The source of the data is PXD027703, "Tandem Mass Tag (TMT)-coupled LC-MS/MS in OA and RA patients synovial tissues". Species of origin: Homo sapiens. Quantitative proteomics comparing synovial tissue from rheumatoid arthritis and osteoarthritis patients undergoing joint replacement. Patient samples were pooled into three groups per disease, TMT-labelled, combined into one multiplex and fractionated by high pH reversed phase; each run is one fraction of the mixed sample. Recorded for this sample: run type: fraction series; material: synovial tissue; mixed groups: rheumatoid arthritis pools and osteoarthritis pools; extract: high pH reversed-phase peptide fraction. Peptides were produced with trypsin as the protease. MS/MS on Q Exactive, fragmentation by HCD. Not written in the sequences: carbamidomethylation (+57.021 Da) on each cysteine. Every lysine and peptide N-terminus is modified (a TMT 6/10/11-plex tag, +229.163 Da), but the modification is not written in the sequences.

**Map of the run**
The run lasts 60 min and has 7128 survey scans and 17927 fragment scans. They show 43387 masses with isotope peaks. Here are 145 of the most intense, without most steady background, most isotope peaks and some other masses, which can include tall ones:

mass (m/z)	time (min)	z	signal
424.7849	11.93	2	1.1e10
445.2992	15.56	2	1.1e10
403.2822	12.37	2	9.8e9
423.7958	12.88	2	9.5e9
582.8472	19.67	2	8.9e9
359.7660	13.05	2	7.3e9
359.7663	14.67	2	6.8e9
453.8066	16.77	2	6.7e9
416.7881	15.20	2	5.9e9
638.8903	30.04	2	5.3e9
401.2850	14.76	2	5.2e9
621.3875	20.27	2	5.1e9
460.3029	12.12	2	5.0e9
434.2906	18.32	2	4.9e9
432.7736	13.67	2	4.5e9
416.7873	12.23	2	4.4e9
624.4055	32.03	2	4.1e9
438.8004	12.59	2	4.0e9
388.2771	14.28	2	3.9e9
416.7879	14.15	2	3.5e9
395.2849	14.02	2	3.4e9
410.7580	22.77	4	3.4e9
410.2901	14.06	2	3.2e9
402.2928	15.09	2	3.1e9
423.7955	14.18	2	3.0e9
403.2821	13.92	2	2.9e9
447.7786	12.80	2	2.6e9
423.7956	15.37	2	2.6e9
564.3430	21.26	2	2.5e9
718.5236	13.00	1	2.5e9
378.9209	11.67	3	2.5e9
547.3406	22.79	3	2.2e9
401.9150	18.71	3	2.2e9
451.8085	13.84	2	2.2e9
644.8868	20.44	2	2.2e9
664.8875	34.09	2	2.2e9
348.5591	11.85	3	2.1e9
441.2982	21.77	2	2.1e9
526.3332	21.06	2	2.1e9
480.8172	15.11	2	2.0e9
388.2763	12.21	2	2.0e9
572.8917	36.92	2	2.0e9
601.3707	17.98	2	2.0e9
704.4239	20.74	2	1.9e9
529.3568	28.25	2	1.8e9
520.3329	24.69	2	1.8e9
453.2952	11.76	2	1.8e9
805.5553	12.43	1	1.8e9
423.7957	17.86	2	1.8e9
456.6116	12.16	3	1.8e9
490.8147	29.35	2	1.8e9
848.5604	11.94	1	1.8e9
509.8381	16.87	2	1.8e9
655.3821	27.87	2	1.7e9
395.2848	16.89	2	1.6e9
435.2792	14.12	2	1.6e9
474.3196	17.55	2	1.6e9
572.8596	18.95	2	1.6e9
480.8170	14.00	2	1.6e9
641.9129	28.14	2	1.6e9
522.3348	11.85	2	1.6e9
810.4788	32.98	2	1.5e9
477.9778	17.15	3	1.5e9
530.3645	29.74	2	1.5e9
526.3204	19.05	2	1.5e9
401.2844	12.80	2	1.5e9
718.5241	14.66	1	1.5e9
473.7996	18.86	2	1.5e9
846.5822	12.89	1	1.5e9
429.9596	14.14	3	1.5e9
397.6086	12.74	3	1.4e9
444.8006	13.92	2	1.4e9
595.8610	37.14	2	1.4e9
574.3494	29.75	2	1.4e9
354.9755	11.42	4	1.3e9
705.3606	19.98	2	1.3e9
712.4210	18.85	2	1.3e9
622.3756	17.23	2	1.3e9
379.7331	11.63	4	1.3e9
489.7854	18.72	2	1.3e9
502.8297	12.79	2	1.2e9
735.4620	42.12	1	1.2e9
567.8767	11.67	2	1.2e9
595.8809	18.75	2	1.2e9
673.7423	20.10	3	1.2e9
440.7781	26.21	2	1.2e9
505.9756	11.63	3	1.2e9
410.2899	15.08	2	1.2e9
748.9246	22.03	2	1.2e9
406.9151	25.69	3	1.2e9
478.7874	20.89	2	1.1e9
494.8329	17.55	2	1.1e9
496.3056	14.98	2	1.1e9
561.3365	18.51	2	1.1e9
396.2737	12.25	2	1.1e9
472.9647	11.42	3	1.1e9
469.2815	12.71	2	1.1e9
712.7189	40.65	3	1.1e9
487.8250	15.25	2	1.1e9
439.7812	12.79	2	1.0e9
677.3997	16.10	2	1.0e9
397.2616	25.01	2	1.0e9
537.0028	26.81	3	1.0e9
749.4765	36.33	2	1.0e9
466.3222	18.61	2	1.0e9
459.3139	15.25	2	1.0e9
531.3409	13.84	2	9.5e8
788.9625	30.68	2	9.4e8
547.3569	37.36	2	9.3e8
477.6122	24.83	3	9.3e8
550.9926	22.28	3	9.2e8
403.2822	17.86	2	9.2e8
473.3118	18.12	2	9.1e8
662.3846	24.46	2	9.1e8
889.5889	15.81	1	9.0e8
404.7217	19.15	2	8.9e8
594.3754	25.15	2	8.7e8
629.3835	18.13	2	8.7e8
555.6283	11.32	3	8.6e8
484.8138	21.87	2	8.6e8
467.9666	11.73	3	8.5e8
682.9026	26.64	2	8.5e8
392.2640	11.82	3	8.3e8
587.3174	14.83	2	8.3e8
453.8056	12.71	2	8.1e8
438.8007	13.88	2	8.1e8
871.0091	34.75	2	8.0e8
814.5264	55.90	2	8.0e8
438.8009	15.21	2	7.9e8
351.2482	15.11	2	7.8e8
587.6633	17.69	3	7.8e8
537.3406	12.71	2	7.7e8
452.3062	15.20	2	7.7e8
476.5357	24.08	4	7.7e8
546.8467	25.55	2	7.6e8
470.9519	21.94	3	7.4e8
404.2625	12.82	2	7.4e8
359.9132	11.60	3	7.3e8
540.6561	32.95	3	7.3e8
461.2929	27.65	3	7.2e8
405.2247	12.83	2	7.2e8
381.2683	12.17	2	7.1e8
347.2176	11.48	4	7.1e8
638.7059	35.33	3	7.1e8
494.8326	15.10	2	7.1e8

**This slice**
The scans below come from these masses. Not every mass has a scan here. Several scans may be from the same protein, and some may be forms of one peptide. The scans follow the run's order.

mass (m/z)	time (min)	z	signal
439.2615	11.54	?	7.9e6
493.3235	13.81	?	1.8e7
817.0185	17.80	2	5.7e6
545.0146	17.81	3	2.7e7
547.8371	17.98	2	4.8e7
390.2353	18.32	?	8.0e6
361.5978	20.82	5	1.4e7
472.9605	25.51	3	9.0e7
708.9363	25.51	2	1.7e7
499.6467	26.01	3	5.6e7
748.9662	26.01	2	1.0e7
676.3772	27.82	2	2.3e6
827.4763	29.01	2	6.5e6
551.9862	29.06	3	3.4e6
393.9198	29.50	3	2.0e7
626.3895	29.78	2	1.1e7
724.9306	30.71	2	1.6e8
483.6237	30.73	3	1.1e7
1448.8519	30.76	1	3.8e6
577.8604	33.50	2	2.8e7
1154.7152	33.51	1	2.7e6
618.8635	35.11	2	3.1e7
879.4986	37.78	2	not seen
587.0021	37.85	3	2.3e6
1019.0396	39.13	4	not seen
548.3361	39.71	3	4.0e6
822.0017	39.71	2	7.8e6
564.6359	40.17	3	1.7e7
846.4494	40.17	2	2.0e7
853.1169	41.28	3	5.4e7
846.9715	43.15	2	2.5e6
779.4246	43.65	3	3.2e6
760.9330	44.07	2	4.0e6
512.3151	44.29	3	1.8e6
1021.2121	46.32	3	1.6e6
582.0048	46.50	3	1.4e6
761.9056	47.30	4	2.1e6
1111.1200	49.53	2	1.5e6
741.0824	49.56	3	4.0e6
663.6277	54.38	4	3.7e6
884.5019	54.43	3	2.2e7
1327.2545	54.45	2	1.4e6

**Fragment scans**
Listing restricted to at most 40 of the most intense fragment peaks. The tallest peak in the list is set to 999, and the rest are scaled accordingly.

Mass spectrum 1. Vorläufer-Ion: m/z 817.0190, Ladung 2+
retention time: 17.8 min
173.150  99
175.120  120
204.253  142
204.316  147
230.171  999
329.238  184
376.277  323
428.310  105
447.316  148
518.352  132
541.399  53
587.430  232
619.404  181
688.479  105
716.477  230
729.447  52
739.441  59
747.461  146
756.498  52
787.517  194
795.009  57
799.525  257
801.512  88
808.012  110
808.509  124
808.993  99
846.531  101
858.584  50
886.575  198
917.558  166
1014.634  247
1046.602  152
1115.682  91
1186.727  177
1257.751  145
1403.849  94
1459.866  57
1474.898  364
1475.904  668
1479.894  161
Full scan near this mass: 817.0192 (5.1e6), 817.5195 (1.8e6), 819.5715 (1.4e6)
Peak identities: y1 +K (376.277), y2 +A (447.316), y3 +A (518.352), y4 +T (619.404), y5 +Q (747.461), y6 +V (846.531), y7 +A (917.558), y8 +E (1046.602), b1 +K (587.430), b2 +E (716.477), b3 +A (787.517), b4 +V (886.575), b5 +Q (1014.634), b6 +T (1115.682), b7 +A (1186.727), b8 +A (1257.751), y5-H2O (729.447), a2 (688.479), a4 (858.584), parent-H2O²⁺ (808.012), parent-NH3²⁺ (808.509), intact tag (230.171)
Best match: KEAVQTAAK (confidence 99%)
From: Aspartyl aminopeptidase (DNPEP, Q9ULA0)

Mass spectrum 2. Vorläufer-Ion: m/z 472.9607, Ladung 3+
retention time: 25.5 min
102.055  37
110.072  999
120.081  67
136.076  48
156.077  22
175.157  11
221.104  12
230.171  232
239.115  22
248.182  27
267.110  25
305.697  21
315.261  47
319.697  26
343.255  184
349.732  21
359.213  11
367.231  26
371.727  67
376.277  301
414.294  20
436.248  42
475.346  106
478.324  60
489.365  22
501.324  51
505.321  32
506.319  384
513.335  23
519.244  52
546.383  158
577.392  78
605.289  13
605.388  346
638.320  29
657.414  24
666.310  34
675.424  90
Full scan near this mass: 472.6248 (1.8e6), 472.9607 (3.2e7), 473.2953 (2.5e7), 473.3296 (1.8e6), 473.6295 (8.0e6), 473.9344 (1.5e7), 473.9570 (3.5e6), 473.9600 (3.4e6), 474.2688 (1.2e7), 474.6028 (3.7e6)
Peak identities: y1 +K (376.277), y2 +V (475.346), y3 +A (546.383), y4 +E (675.424), b1 +L (343.255), b2 +Y (506.319), b3 +V (605.388), b4²⁺ +H (371.727), b5²⁺ +E (436.248), y4-H2O (657.414), a1 (315.261), a2 (478.324), a3 (577.392), int. HE-CO (239.115), int. HE (267.110), immonium E (102.055), immonium H (110.072), immonium Y (136.076), intact tag (230.171)
Best match: LYVHEAVK (confidence 99%)
From: Plectin (PLEC, Q15149)

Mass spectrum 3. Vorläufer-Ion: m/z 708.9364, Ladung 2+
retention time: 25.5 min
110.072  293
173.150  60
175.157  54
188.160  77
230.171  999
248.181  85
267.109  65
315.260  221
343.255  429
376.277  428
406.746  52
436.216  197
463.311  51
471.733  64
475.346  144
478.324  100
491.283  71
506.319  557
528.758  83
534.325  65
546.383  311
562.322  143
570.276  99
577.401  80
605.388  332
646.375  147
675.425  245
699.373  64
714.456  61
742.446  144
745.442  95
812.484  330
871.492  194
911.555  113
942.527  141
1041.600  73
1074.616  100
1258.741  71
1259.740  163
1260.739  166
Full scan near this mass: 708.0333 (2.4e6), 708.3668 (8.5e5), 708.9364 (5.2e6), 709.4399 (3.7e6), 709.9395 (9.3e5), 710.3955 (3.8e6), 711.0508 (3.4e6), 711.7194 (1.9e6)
The same neutral mass as scan 2, in a different charge state and at about the same time. The peaks in common include that scan's b1, b2, b3, y1, y2, y3 and y4.
Peak identities: y1 +K (376.277), y2 +V (475.346), y3 +A (546.383), y4 +E (675.425), y5 +H (812.484), y5²⁺ (406.746), y6 +V (911.555), y7 +Y (1074.616), b1 +L (343.255), b2 +Y (506.319), b3 +V (605.388), b4 +H (742.446), b5 +E (871.492), b6 +A (942.527), b7 +V (1041.600), a1 (315.260), a2 (478.324), a4 (714.456), int. HE (267.109), immonium H (110.072), intact tag (230.171)
Best match: LYVHEAVK (confidence 99%)
From: Plectin (PLEC, Q15149)

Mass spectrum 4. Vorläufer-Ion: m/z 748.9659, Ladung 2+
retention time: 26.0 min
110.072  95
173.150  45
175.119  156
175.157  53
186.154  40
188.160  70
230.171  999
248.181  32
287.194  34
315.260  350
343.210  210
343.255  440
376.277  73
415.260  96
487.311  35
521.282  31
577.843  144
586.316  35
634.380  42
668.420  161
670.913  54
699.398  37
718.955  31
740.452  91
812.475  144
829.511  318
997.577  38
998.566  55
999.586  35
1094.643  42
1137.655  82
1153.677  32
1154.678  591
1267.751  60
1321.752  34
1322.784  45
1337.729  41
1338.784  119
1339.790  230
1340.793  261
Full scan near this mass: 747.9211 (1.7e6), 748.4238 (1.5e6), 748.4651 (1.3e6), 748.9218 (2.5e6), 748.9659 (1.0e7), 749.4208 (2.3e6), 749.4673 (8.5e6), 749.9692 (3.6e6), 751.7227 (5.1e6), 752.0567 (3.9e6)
Peak identities: y1 +R (175.119), y3 +PA (343.210), y5 +KE (829.511), y5²⁺ (415.260), y8 +PLD (1154.678), y8²⁺ (577.843), b1 +L (343.255), b4 +PLD (668.420), y8-NH3 (1137.655), a1 (315.260), parent-NH3²⁺ (740.452), int. KE (487.311), int. PLDKE (812.475), intact tag (230.171)
Best match: LPLDKEPAR (confidence 95%)
From: Plectin (PLEC, Q15149)

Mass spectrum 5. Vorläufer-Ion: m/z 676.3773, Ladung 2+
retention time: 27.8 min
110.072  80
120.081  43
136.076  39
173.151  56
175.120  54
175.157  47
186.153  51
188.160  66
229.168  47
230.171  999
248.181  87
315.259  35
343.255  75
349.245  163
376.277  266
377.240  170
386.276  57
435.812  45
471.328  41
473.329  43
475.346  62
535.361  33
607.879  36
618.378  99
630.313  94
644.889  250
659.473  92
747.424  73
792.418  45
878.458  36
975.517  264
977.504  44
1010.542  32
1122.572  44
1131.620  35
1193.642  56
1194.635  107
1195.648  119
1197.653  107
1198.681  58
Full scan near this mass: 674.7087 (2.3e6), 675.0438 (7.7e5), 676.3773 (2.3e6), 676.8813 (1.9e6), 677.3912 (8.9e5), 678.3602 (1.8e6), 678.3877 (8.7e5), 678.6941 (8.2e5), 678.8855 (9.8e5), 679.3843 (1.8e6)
Peak identities: y1 +K (376.277), y4 +GGQ (618.378), y5 +E (747.424), y6 +M (878.458), y7 +P (975.517), b1 +F (377.240), a1 (349.245), immonium F (120.081), intact tag (230.171)
Best match: FPMEGGQK (confidence 99%)
From: SH3 and PX domain-containing protein 2B (SH3PXD2B, A1X283)

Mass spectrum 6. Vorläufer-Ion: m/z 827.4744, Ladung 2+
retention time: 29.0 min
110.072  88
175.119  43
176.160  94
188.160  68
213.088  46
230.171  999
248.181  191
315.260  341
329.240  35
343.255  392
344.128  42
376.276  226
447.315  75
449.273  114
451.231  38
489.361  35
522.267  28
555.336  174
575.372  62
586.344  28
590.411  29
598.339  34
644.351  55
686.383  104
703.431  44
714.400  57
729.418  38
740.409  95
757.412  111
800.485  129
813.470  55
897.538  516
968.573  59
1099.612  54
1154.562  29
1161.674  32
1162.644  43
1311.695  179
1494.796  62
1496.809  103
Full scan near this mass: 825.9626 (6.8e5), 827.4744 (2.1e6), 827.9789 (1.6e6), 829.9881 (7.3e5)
Peak identities: y1 +K (376.276), y2 +A (447.315), y3 +Q (575.372), y4 +Q (703.431), y5 +P (800.485), y6 +P (897.538), y6²⁺ (449.273), y7 +A (968.573), y8 +M (1099.612), y10 +PD (1311.695), b1 +I (343.255), b3 +PD (555.336), b5 +MA (757.412), a1 (315.260), a5 (729.418), int. PD (213.088), int. PDM (344.128), int. PPQQ (451.231), int. PPQQA (522.267), intact tag (230.171)
Best match: IPDMAPPQQAK (confidence 99%)
From: Myomesin-2 (MYOM2, P54296)

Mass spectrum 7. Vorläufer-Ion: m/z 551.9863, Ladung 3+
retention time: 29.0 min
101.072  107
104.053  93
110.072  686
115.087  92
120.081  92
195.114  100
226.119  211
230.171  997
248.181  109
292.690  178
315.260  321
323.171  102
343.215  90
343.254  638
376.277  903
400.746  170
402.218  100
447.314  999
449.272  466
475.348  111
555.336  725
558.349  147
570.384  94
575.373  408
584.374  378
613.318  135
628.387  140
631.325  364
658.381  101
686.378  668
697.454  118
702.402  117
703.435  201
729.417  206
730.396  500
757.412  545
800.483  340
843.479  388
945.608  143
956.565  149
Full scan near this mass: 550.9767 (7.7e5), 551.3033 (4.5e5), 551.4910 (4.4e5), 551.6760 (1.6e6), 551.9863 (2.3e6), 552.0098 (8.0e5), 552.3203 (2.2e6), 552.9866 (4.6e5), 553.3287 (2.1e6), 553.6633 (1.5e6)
Same neutral mass as scan 6, at another charge and at about the same time. Shared peaks include that scan's b3, b5, y1, y2, y3, y4, y5 and y6²⁺.
Peak identities: y1 +K (376.277), y2 +A (447.314), y3 +Q (575.373), y4 +Q (703.435), y5 +P (800.483), y5²⁺ (400.746), y6²⁺ +P (449.272), b1 +I (343.254), b3 +PD (555.336), b4 +M (686.378), b5 +A (757.412), y3-NH3 (558.349), a1 (315.260), a4 (658.381), a5 (729.417), int. PP (195.114), int. PQ (226.119), int. PPQ (323.171), immonium Q (101.072), immonium M (104.053), intact tag (230.171)
Best match: IPDMAPPQQAK (confidence 99%)
From: Myomesin-2 (MYOM2, P54296)

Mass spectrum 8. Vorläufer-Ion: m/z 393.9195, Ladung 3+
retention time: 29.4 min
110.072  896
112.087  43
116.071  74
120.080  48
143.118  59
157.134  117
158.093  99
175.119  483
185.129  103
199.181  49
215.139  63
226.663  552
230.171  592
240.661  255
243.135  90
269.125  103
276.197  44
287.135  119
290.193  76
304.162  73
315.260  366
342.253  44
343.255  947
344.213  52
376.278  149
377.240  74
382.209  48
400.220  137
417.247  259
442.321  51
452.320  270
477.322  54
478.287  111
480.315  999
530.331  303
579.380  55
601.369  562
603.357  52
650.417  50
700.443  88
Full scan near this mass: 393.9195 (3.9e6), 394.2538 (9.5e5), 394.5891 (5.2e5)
Peak identities: y1 +R (175.119), y2 +E (304.162), y3 +L (417.247), y4 +I (530.331), y5 +A (601.369), y6 +V (700.443), b1 +L (343.255), b2 +H (480.315), b2²⁺ (240.661), b3 +V (579.380), b3²⁺ (290.193), b4 +A (650.417), y1-NH3 (158.093), y2-NH3 (287.135), y3-NH3 (400.220), a1 (315.260), a2 (452.320), int. AI-CO (157.134), int. AI (185.129), int. LE-CO (215.139), int. LE (243.135), immonium H (110.072), immonium R-NH3 (112.087), intact tag (230.171)
Best match: LHVAILER (confidence 99%)
From: Plectin (PLEC, Q15149)

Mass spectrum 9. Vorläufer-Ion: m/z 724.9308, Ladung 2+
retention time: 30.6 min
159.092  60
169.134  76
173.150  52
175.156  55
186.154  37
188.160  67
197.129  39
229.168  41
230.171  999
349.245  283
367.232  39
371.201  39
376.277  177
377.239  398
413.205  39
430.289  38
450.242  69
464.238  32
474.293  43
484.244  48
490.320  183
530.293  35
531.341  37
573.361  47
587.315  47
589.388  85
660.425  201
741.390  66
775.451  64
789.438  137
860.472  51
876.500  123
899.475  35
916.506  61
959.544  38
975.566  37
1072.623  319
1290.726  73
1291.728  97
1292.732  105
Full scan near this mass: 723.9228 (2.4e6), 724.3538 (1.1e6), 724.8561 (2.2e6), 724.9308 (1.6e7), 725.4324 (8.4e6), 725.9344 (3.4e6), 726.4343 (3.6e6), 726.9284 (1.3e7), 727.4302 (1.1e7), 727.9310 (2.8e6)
Peak identities: y1 +K (376.277), y2 +N (490.320), y3 +V (589.388), y4 +A (660.425), y5 +D (775.451), y6 +T (876.500), y7 +V (975.566), y8 +P (1072.623), b1 +F (377.239), b2 +P (474.293), b3 +V (573.361), b5 +TD (789.438), b6 +A (860.472), b7 +V (959.544), a1 (349.245), int. PV-CO (169.134), int. PV (197.129), int. PVTD (413.205), int. PVTDA (484.244), intact tag (230.171)
Best match: FPVTDAVNK (confidence 99%)
From: Plectin (PLEC, Q15149)

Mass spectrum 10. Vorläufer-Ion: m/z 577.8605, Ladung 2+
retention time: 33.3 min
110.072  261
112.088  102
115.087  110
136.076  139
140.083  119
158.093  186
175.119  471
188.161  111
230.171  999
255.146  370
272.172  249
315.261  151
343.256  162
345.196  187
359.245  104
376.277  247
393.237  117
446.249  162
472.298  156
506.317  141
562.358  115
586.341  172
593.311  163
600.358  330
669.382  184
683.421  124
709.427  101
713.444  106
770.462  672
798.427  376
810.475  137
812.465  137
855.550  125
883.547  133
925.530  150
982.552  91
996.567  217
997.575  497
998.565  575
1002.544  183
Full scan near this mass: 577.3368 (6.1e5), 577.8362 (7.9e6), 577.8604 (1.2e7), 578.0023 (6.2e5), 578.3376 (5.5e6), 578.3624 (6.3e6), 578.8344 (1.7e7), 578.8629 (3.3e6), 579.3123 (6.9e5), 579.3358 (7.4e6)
Peak identities: y1 +R (175.119), y2 +P (272.172), y6 (683.421), y7 +E (812.465), b1 +L (343.256), b2 +E (472.298), b3 +Q (600.358), b4 +L (713.444), b5 +G (770.462), b6 +I (883.547), y1-NH3 (158.093), y2-NH3 (255.146), a1 (315.261), a6 (855.550), immonium R-NH3 (112.088), intact tag (230.171)
Best match: LEQLGIPR (confidence 99%)
From: Rho GTPase-activating protein 1 (ARHGAP1, Q07960)

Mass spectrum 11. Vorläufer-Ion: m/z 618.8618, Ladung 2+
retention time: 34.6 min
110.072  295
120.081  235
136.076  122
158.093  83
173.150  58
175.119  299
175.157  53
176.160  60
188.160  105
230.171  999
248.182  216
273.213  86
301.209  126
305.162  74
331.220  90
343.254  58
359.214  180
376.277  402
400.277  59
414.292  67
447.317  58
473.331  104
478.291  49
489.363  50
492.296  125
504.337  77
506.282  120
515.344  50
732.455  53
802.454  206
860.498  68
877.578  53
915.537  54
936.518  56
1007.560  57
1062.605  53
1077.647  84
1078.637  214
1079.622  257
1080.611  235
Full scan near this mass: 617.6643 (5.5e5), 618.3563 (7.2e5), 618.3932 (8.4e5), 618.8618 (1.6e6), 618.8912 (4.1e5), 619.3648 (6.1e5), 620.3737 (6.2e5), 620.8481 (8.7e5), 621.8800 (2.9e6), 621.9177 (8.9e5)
Peak identities: y1 +R (175.119), y4 +GIF (492.296), y8 (936.518), b1 +A (301.209), b2 +L (414.292), b3 +T (515.344), b6 +TEG (802.454), b7 +I (915.537), b8 +F (1062.605), y1-NH3 (158.093), y2-NH3 (305.162), a1 (273.213), immonium F (120.081), intact tag (230.171)
Best match: ALTTEGIFR (confidence 99%)
From: Rho GTPase-activating protein 1 (ARHGAP1, Q07960)

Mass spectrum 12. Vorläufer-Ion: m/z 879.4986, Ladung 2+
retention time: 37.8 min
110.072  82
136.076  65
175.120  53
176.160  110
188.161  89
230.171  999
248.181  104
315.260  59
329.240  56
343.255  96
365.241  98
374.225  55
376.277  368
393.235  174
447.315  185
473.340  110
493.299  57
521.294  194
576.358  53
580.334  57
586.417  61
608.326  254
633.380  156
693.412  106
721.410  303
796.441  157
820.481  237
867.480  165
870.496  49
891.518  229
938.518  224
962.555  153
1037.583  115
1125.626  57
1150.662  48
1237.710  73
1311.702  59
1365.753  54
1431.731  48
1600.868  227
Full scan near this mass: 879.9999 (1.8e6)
Peak identities: y1 +K (376.277), y2 +A (447.315), y3 +E (576.358), y4 +G (633.380), y5 +Y (796.441), y6 +A (867.480), y7 +A (938.518), y8 +V (1037.583), y9 +L (1150.662), y10 +S (1237.710), y11 +Q (1365.753), b1 +Y (393.235), b2 +Q (521.294), b3 +S (608.326), b4 +L (721.410), b5 +V (820.481), b6 +A (891.518), b7 +A (962.555), b8 +Y (1125.626), a1 (365.241), a2 (493.299), a3 (580.334), a4 (693.412), parent-H2O²⁺ (870.496), immonium Y (136.076), intact tag (230.171)
Best match: YQSLVAAYGEAK (confidence 99%)
From: Myomesin-2 (MYOM2, P54296)

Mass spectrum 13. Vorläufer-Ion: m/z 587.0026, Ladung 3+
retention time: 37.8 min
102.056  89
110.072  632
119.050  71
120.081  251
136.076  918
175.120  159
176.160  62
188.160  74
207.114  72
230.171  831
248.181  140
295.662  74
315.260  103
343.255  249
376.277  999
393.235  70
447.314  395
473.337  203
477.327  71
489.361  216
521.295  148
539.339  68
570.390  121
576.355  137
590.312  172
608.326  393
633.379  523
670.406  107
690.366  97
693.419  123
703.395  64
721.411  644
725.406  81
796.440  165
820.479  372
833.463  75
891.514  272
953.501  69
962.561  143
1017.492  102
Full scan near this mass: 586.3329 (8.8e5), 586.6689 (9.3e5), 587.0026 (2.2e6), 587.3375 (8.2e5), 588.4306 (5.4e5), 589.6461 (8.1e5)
Peak identities: y1 +K (376.277), y2 +A (447.314), y3 +E (576.355), y4 +G (633.379), y5 +Y (796.440), b1 +Y (393.235), b2 +Q (521.295), b3 +S (608.326), b4 +L (721.411), b5 +V (820.479), b6 +A (891.514), b7 +A (962.561), b3-H2O (590.312), b4-H2O (703.395), a4 (693.419), immonium E (102.056), immonium Y (136.076), intact tag (230.171)
Best match: YQSLVAAYGEAK isolated at M+1 (confidence 99%)
From: Myomesin-2 (MYOM2, P54296)

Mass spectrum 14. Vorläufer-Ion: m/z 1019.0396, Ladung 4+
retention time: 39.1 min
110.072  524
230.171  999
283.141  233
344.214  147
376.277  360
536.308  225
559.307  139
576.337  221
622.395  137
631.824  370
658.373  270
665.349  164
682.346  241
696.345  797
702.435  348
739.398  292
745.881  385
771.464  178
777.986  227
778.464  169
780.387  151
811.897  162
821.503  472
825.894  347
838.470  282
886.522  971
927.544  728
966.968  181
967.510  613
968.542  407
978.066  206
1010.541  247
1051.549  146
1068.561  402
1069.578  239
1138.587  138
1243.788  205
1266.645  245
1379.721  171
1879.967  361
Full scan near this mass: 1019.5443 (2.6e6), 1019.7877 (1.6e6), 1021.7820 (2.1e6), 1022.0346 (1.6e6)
Peak identities: y1 +K (376.277), y5 (702.435), y7 +PS (886.522), y8 +K (1243.788), y8²⁺ (622.395), y11²⁺ +PTI (777.986), y12²⁺ +S (821.503), y14²⁺ +PD (927.544), y15²⁺ +T (978.066), b3 +AFQ (576.337), b4 +Y (739.398), b5 +V (838.470), b6 +E (967.510), b7 +T (1068.561), b9²⁺ +HG (631.824), b10²⁺ +E (696.345), b11²⁺ +V (745.881), b12²⁺ +C (825.894), b15²⁺ +PAN (966.968), y6-H2O (771.464), b3-NH3 (559.307), int. PAN (283.141), immonium H (110.072), intact tag (230.171)
Best match: AFQYVETHGEVCPANWTPDSPTIKPSPAASK (confidence 99%)
From: Thioredoxin-dependent peroxide reductase, mitochondrial (PRDX3, P30048)

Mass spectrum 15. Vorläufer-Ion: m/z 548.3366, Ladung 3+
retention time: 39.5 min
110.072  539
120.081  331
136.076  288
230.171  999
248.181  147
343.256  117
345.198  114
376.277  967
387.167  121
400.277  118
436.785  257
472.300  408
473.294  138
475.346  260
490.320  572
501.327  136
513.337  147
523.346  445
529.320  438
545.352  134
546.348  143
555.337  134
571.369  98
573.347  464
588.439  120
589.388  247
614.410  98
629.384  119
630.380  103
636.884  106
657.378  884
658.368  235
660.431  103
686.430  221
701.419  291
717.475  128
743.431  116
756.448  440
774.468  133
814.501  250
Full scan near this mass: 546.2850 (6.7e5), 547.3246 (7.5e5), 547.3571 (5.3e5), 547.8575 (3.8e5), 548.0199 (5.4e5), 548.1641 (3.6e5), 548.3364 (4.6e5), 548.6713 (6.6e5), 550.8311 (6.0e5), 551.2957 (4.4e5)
Peak identities: y1 +K (376.277), y2 +N (490.320), y3 +V (589.388), y4 +A (660.431), y5 +N (774.468), b2 +VA (400.277), b3 +E (529.320), b4 +Q (657.378), b5 +V (756.448), y2-NH3 (473.294), a3 (501.327), a4 (629.384), intact tag (230.171)
Best match: VAEQVLNAVNK (confidence 99%)
From: Retinoid-inducible serine carboxypeptidase (SCPEP1, Q9HB40)

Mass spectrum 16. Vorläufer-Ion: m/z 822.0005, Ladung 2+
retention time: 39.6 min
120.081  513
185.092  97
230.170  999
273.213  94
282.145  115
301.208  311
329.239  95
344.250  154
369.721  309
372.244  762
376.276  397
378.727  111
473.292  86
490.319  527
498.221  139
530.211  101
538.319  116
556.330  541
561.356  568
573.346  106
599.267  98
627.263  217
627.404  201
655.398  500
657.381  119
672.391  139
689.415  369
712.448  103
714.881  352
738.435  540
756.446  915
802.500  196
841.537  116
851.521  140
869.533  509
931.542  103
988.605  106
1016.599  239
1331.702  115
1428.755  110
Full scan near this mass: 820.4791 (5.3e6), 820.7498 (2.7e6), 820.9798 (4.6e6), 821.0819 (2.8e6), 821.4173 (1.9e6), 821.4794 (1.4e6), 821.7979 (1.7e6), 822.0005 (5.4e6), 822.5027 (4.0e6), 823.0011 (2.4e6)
The same neutral mass as scan 15, in a different charge state and at about the same time. Shared peaks include scan 15's b4, b5, y1 and y2.
Peak identities: y1 +K (376.276), y2 +N (490.319), b1 +V (329.239), b4 +AEQ (657.381), b5 +V (756.446), b6 +L (869.533), y2-NH3 (473.292), b5-H2O (738.435), b6-H2O (851.521), a6 (841.537), intact tag (230.170)
Best match: VAEQVLNAVNK (confidence 98%)
From: Retinoid-inducible serine carboxypeptidase (SCPEP1, Q9HB40)

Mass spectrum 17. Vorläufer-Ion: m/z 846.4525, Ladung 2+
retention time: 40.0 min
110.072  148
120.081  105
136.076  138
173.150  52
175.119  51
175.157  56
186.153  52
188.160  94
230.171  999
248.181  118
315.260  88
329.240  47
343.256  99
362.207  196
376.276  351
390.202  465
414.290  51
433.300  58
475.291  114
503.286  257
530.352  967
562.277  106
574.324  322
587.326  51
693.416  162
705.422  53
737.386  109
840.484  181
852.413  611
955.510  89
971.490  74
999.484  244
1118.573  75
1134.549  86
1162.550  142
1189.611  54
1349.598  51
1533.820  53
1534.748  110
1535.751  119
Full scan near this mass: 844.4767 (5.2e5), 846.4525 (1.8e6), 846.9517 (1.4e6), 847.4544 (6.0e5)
Peak identities: y1 +K (376.276), y2 +G (433.300), y3 +P (530.352), y4 +Y (693.416), y5 +F (840.484), y6 +D (955.510), y7 +Y (1118.573), y8 +A (1189.611), b1 +C (390.202), b2 +L (503.286), b3 +A (574.324), b4 +Y (737.386), b5 +D (852.413), b6 +F (999.484), b7 +Y (1162.550), a1 (362.207), a2 (475.291), a6 (971.490), a7 (1134.549), immonium F (120.081), immonium Y (136.076), intact tag (230.171)
Best match: CLAYDFYPGK (confidence 99%)
From: Zinc-alpha-2-glycoprotein (AZGP1, P25311)

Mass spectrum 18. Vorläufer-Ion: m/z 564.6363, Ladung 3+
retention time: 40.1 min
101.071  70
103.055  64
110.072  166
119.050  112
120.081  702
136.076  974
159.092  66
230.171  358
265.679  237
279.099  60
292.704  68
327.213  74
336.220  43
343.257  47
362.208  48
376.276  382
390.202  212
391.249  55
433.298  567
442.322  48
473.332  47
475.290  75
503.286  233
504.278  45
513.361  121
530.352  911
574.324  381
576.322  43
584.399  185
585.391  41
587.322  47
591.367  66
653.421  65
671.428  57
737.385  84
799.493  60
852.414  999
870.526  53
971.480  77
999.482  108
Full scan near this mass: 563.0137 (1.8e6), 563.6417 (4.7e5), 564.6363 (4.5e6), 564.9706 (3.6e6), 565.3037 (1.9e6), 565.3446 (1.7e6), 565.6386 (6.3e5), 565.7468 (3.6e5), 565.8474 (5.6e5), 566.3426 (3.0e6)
The same neutral mass as scan 17, in a different charge state and at about the same time. Recurring here: scan 17's b2, b3, b4, b5, b6, y1, y2 and y3.
Peak identities: y1 +K (376.276), y2 +G (433.298), y3 +P (530.352), y3²⁺ (265.679), b1 +C (390.202), b2 +L (503.286), b3 +A (574.324), b4 +Y (737.385), b5 +D (852.414), b6 +F (999.482), a1 (362.208), a2 (475.290), int. YD (279.099), immonium F (120.081), immonium Y (136.076), intact tag (230.171)
Best match: CLAYDFYPGK (confidence 99%)
From: Zinc-alpha-2-glycoprotein (AZGP1, P25311)

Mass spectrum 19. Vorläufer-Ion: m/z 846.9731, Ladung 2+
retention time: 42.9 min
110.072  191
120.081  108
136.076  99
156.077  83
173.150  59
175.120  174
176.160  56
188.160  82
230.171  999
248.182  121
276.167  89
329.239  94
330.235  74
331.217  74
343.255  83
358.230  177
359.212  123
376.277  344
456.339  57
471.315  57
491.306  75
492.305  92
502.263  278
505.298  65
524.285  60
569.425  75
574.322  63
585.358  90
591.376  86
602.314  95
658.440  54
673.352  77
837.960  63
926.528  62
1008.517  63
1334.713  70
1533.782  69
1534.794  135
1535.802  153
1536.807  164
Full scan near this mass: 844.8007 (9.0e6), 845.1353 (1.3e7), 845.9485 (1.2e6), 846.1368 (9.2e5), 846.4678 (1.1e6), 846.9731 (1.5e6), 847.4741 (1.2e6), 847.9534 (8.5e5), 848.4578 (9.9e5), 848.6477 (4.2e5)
Peak identities: y1 +R (175.120), y4 +YVS (524.285), y9 (1008.517), y12 +INV (1334.713), b1 +Q (358.230), b2 +I (471.315), b3 +N (585.358), b7 (926.528), y11-H2O²⁺ (602.314), a1 (330.235), parent-NH3²⁺ (837.960), immonium Y (136.076), intact tag (230.171)
Best match: QINVGNALEYVSR isolated at M+1 (confidence 90%); alternatively EGWAPATFIDK (confidence 10%)
From: Collagen alpha-3(VI) chain (COL6A3, P12111)

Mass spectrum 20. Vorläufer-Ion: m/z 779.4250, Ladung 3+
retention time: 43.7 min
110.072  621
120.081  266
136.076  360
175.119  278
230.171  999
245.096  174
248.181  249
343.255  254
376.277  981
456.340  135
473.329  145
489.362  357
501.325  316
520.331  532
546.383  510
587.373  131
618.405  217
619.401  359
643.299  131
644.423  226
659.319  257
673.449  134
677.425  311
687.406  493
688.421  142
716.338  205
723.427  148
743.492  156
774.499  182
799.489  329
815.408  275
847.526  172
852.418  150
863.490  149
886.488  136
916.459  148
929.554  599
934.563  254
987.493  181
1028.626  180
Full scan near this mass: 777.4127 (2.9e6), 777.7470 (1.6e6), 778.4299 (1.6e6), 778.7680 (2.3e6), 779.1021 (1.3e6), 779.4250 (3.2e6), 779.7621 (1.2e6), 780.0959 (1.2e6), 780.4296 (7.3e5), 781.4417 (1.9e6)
Peak identities: y1 +K (376.277), y2 +L (489.362), y3 +G (546.383), y4 +M (677.425), y6 +GL (847.526), y7 +S (934.563), b5 (659.319), b6 +G (716.338), b7 +V (815.408), b8 +T (916.459), b9 +A (987.493), intact tag (230.171)
Best match: EGGAN[Deamidated]GVTATNTVSGLMGLK (confidence 95%)
From: Dihydropyrimidine dehydrogenase [NADP(+)] (DPYD, Q12882)

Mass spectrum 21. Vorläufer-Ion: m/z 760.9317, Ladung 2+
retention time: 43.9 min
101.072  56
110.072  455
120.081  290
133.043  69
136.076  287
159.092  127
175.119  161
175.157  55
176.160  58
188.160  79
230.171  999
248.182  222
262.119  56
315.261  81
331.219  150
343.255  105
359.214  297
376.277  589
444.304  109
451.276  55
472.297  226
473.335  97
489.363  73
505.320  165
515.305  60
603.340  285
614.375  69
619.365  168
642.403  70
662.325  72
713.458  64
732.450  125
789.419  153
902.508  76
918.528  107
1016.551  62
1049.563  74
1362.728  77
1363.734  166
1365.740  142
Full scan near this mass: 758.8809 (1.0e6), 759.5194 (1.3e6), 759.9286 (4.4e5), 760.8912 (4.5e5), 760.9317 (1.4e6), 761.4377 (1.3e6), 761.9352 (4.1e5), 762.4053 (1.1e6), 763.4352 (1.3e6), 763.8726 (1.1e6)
Peak identities: y1 +K (376.277), y2 +E (505.320), y3 +N (619.365), y4 +L (732.450), y5 +W (918.528), y6 +M (1049.563), b1 +E (359.214), b2 +L (472.297), b3 +M (603.340), b4 +W (789.419), b5 +L (902.508), b6 +N (1016.551), a1 (331.219), a2 (444.304), immonium W (159.092), intact tag (230.171)
Best match: ELMWLNEK (confidence 99%)
From: Plectin (PLEC, Q15149)

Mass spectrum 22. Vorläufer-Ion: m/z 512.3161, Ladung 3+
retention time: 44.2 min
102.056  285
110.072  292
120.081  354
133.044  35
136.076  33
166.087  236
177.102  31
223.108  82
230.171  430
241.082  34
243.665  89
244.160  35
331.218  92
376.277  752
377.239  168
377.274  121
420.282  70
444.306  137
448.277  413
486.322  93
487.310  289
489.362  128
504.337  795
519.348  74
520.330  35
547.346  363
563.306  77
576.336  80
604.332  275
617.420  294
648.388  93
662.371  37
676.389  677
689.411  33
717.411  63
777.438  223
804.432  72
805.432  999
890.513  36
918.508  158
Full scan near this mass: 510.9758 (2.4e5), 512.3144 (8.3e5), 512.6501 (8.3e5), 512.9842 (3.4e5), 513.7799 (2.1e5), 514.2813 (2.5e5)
Peak identities: y1 +K (376.277), y2 +Q (504.337), y3 +I (617.420), b1 +F (377.239), b2 +A (448.277), b3 +V (547.346), b4 +E (676.389), b5 +E (805.432), b6 +I (918.508), y2-H2O (486.322), y2-NH3 (487.310), y2-NH3²⁺ (244.160), a2 (420.282), a3 (519.348), a5 (777.438), immonium E (102.056), immonium F (120.081), intact tag (230.171)
Best match: FAVEEIIQK (confidence 99%)
From: Latexin (LXN, Q9BS40)

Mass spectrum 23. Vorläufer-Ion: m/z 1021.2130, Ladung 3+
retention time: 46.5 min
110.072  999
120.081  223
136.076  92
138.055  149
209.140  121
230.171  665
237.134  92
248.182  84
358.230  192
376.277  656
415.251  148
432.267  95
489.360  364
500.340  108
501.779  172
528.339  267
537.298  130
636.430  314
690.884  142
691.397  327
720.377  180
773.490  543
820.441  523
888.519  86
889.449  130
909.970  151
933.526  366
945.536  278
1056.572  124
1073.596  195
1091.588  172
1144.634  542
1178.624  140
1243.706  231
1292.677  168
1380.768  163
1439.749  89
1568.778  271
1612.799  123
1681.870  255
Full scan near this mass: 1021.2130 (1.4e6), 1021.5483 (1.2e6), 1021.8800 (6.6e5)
Peak identities: y1 +K (376.277), y2 +I (489.360), y3 +F (636.430), y4 +H (773.490), y5 +D (888.519), y6 +G (945.536), y7 +Q (1073.596), y7²⁺ (537.298), y8 +A (1144.634), y9 +V (1243.706), y10 +H (1380.768), y10²⁺ (690.884), b1 +Q (358.230), b2 +G (415.251), b3 +L (528.339), b4 +Y (691.397), b5 +E (820.441), b6 +L (933.526), b8 +SA (1091.588), b9 +S (1178.624), b10 +N (1292.677), b11 +F (1439.749), b12 +E (1568.778), b13 +L (1681.870), b14²⁺ +H (909.970), y7-NH3 (1056.572), a3 (500.340), int. HV-CO (209.140), int. HV (237.134), immonium H (110.072), immonium F (120.081), immonium Y (136.076), intact tag (230.171)
Best match: QGLYELSASNFELHVAQGDHFIK (confidence 99%)
From: Thioredoxin domain-containing protein 5 (TXNDC5, Q8NBS9)

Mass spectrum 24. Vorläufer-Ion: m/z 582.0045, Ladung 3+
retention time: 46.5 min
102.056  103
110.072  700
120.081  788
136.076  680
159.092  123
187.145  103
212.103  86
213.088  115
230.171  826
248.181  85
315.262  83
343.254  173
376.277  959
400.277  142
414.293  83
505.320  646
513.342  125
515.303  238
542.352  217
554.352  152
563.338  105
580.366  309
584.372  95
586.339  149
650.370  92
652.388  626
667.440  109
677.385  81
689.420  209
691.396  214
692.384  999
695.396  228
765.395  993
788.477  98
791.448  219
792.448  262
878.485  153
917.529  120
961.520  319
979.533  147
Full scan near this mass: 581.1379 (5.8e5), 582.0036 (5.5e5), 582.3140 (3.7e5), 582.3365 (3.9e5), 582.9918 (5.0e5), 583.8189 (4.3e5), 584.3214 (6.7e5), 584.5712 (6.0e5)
Peak identities: y1 +K (376.277), y2 +E (505.320), y3 +F (652.388), b1 +L (343.254), b2 +G (400.277), b3 +Y (563.338), b4 +S (650.370), b5 +D (765.395), b6 +I (878.485), b7 +T (979.533), b7-H2O (961.520), a1 (315.262), immonium E (102.056), immonium F (120.081), immonium Y (136.076), intact tag (230.171)
Best match: LGYSDITIFEK (confidence 99%)
From: Dihydropyrimidine dehydrogenase [NADP(+)] (DPYD, Q12882)
Probable co-eluting peptide: LAQFVEHWEK, 3+, precursor 582.33. Ions: b2 (414.293), b3 (542.352), b4 (689.420), y3 (691.396), b6 (917.529)

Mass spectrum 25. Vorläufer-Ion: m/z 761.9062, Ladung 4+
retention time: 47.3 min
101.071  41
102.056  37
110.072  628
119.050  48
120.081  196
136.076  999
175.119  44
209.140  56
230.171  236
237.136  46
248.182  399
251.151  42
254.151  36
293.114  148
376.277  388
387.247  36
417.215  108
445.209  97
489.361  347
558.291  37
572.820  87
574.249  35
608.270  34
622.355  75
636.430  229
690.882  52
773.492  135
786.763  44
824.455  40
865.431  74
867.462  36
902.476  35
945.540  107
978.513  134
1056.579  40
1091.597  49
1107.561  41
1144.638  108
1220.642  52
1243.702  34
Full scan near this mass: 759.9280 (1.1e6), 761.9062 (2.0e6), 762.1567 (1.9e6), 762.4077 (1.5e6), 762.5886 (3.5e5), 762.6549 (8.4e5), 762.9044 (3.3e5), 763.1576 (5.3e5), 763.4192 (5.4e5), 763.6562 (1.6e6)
Peak identities: y1 +K (376.277), y2 +I (489.361), y3 +F (636.430), y4 +H (773.492), y4²⁺ (387.247), y6 +GD (945.540), y8 +AQ (1144.638), y8²⁺ (572.820), y9 +V (1243.702), y9²⁺ (622.355), y10²⁺ +H (690.882), b8 (1091.597), y7-NH3 (1056.579), int. HV-CO (209.140), int. HV (237.136), int. LH (251.151), int. YE (293.114), immonium Q (101.071), immonium E (102.056), immonium H (110.072), immonium F (120.081), immonium Y (136.076), intact tag (230.171)
Best match: QGLYELSASN[Ammonia-loss]FELHVAQGDHFIK (confidence 35%)
From: Thioredoxin domain-containing protein 5 (TXNDC5, Q8NBS9), if the peptide is right

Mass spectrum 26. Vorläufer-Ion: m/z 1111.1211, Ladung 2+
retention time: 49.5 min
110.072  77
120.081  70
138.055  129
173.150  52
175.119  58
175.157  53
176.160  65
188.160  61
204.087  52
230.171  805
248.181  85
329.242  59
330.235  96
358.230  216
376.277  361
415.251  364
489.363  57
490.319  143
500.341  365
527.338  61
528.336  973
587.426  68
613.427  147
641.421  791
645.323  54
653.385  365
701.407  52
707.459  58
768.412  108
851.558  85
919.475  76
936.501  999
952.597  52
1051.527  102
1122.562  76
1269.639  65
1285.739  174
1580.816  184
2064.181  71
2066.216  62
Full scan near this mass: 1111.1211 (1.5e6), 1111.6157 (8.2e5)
Peak identities: y1 +K (376.277), y2 +N (490.319), y3 +Y (653.385), y4 +D (768.412), y6 +PA (936.501), y7 +D (1051.527), y8 +A (1122.562), y9 +F (1269.639), y12 +PLT (1580.816), b1 +Q (358.230), b2 +G (415.251), b3 +L (528.336), b4 +L (641.421), b6 +PL (851.558), b7 +T (952.597), b10 +FAD (1285.739), y6-NH3 (919.475), a1 (330.235), a3 (500.341), a4 (613.427), int. PLTFAD (645.323), immonium F (120.081), intact tag (230.171)
Best match: QGLLPLTFADPADYNK (confidence 99%)
From: Aconitate hydratase, mitochondrial (ACO2, Q99798)

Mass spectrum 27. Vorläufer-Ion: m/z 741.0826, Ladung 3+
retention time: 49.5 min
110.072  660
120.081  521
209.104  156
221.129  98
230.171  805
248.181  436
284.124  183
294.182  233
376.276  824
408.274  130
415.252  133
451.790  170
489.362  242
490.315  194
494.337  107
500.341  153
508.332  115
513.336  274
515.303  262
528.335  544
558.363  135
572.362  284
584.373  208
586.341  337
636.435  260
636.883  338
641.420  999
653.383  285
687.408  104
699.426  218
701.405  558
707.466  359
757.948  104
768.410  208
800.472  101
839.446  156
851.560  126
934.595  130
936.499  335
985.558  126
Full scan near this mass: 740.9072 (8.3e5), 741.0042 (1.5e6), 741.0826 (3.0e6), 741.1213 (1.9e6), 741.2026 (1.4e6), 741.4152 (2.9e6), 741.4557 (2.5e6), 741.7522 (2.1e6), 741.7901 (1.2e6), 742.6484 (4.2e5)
Same neutral mass as scan 26, in a different charge state and at about the same time. The peaks in common include that scan's b3, b4, b6, y1, y2, y3, y4 and y6.
Peak identities: y1 +K (376.276), y2 +N (490.315), y3 +Y (653.383), y4 +D (768.410), y5 +A (839.446), y6 +P (936.499), b2 +QG (415.252), b3 +L (528.335), b4 +L (641.420), b6 +PL (851.560), b7-H2O (934.595), a3 (500.341), int. ADP (284.124), immonium F (120.081), intact tag (230.171)
Best match: QGLLPLTFADPADYNK (confidence 99%)
From: Aconitate hydratase, mitochondrial (ACO2, Q99798)

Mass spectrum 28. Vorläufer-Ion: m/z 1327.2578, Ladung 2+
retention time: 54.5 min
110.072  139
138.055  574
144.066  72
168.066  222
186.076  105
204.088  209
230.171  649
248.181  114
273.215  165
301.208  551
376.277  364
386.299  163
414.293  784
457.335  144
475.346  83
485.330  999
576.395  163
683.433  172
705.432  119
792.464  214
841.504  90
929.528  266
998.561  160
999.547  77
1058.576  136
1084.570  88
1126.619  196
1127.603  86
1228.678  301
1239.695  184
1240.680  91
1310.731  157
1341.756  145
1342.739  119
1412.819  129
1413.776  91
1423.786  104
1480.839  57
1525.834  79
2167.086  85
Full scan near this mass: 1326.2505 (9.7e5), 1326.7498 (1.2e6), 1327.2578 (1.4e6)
Peak identities: y1 +K (376.277), y2 +V (475.346), y3 +T (576.395), y4 +E (705.432), y5 +S (792.464), y6 +H (929.528), y7 +E (1058.576), y9 +GL (1228.678), y10 +L (1341.756), y11 +A (1412.819), b1 +A (301.208), b2 +L (414.293), b3 +A (485.330), b5 +PT (683.433), b7 +WE (998.561), b8 +Q (1126.619), b9 +L (1239.695), b10 +A (1310.731), b12 +LG (1480.839), a1 (273.215), a2 (386.299), a3 (457.335), immonium H (110.072), intact tag (230.171)
Best match: ALAPTWEQLALGLEHSETVK isolated at M+2 (confidence 99%)
From: Thioredoxin domain-containing protein 5 (TXNDC5, Q8NBS9)

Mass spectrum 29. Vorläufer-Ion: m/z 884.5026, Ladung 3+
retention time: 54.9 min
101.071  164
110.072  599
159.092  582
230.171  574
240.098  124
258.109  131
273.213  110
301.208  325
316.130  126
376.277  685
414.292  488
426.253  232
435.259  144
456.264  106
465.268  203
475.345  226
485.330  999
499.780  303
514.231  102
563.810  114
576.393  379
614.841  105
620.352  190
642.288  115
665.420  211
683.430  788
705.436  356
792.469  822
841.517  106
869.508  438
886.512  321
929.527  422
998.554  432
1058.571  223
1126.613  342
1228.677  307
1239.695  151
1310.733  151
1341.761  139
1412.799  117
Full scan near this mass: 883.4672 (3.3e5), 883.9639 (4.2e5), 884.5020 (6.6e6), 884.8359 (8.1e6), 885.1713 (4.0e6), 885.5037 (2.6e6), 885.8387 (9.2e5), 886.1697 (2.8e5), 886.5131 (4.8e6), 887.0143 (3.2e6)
Peak identities: y1 +K (376.277), y2 +V (475.345), y3 +T (576.393), y4 +E (705.436), y5 +S (792.469), y6 +H (929.527), y6²⁺ (465.268), y7 +E (1058.571), y9 +GL (1228.677), y9²⁺ (614.841), y10 +L (1341.761), y11 +A (1412.799), b1 +A (301.208), b2 +L (414.292), b3 +A (485.330), b5 +PT (683.430), b6 +W (869.508), b7 +E (998.554), b8 +Q (1126.613), b9 +L (1239.695), b10 +A (1310.733), y6-H2O²⁺ (456.264), b5-H2O (665.420), a1 (273.213), a6 (841.517), int. EQ-H2O (240.098), int. EQ (258.109), int. WE (316.130), int. PTWE (514.231), int. PTWEQ (642.288), immonium Q (101.071), immonium H (110.072), immonium W (159.092), intact tag (230.171)
Best match: ALAPTWEQLALGLEHSETVK (confidence 99%)
From: Thioredoxin domain-containing protein 5 (TXNDC5, Q8NBS9)

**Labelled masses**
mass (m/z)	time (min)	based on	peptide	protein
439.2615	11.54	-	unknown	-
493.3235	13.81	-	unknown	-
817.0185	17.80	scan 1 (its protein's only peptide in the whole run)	KEAVQTAAK	DNPEP (rests on one peptide)
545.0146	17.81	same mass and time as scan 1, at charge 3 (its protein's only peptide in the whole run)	KEAVQTAAK	DNPEP (rests on one peptide)
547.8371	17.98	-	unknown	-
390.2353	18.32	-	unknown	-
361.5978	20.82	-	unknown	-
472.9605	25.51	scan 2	LYVHEAVK	PLEC
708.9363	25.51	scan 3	LYVHEAVK	PLEC
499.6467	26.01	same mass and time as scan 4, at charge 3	LPLDKEPAR	PLEC
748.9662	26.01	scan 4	LPLDKEPAR	PLEC
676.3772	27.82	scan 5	FPMEGGQK	SH3PXD2B
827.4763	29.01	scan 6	IPDMAPPQQAK	MYOM2
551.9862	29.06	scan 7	IPDMAPPQQAK	MYOM2
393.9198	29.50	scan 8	LHVAILER	PLEC
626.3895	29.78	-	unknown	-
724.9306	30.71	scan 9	FPVTDAVNK	PLEC
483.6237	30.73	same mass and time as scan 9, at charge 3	FPVTDAVNK	PLEC
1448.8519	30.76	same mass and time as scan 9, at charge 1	FPVTDAVNK	PLEC
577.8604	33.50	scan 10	LEQLGIPR	ARHGAP1
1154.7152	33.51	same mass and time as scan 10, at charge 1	LEQLGIPR	ARHGAP1
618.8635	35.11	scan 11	ALTTEGIFR	ARHGAP1
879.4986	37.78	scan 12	YQSLVAAYGEAK	MYOM2
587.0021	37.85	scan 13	YQSLVAAYGEAK isolated at M+1	MYOM2
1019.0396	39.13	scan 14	AFQYVETHGEVCPANWTPDSPTIKPSPAASK	PRDX3
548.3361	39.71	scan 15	VAEQVLNAVNK	SCPEP1
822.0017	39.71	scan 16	VAEQVLNAVNK	SCPEP1
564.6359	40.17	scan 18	CLAYDFYPGK	AZGP1
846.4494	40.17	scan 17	CLAYDFYPGK	AZGP1
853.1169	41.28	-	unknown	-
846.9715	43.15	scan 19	QINVGNALEYVSR isolated at M+1	COL6A3
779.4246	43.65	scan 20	EGGAN[Deamidated]GVTATNTVSGLMGLK	DPYD
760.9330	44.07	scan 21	ELMWLNEK	PLEC
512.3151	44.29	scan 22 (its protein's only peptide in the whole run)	FAVEEIIQK	LXN (rests on one peptide)
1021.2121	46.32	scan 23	QGLYELSASNFELHVAQGDHFIK	TXNDC5
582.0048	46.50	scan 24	LGYSDITIFEK	DPYD
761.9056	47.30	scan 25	QGLYELSASN[Ammonia-loss]FELHVAQGDHFIK (only a guess)	TXNDC5, if the peptide is right
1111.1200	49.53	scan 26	QGLLPLTFADPADYNK	ACO2
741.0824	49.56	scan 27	QGLLPLTFADPADYNK	ACO2
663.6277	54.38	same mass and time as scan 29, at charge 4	ALAPTWEQLALGLEHSETVK	TXNDC5
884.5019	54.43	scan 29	ALAPTWEQLALGLEHSETVK	TXNDC5
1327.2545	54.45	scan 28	ALAPTWEQLALGLEHSETVK isolated at M+2	TXNDC5

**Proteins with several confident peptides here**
- Scans 2, 3, 4, 8, 9 and 21: 5 peptides of Plectin (PLEC, Q15149). These scans cover residues 510-517, 765-772, 1146-1154, 3544-3551 and 4467-4475 of its 4684 residues.
- Scans 6, 7, 12 and 13: 2 peptides of Myomesin-2 (MYOM2, P54296). These scans cover residues 89-100 and 1442-1452 of its 1465 residues.
- Scans 10 and 11: 2 peptides of Rho GTPase-activating protein 1 (ARHGAP1, Q07960). These scans cover residues 201-208 and 274-282 of its 439 residues.
- Scans 20 and 24: 2 peptides of Dihydropyrimidine dehydrogenase [NADP(+)] (DPYD, Q12882). These scans cover residues 209-219 and 726-745 of its 1025 residues.
- Scans 23, 28 and 29: 2 peptides of Thioredoxin domain-containing protein 5 (TXNDC5, Q8NBS9). These scans cover residues 189-211 and 222-241 of its 432 residues. Scan 25 may belong here too.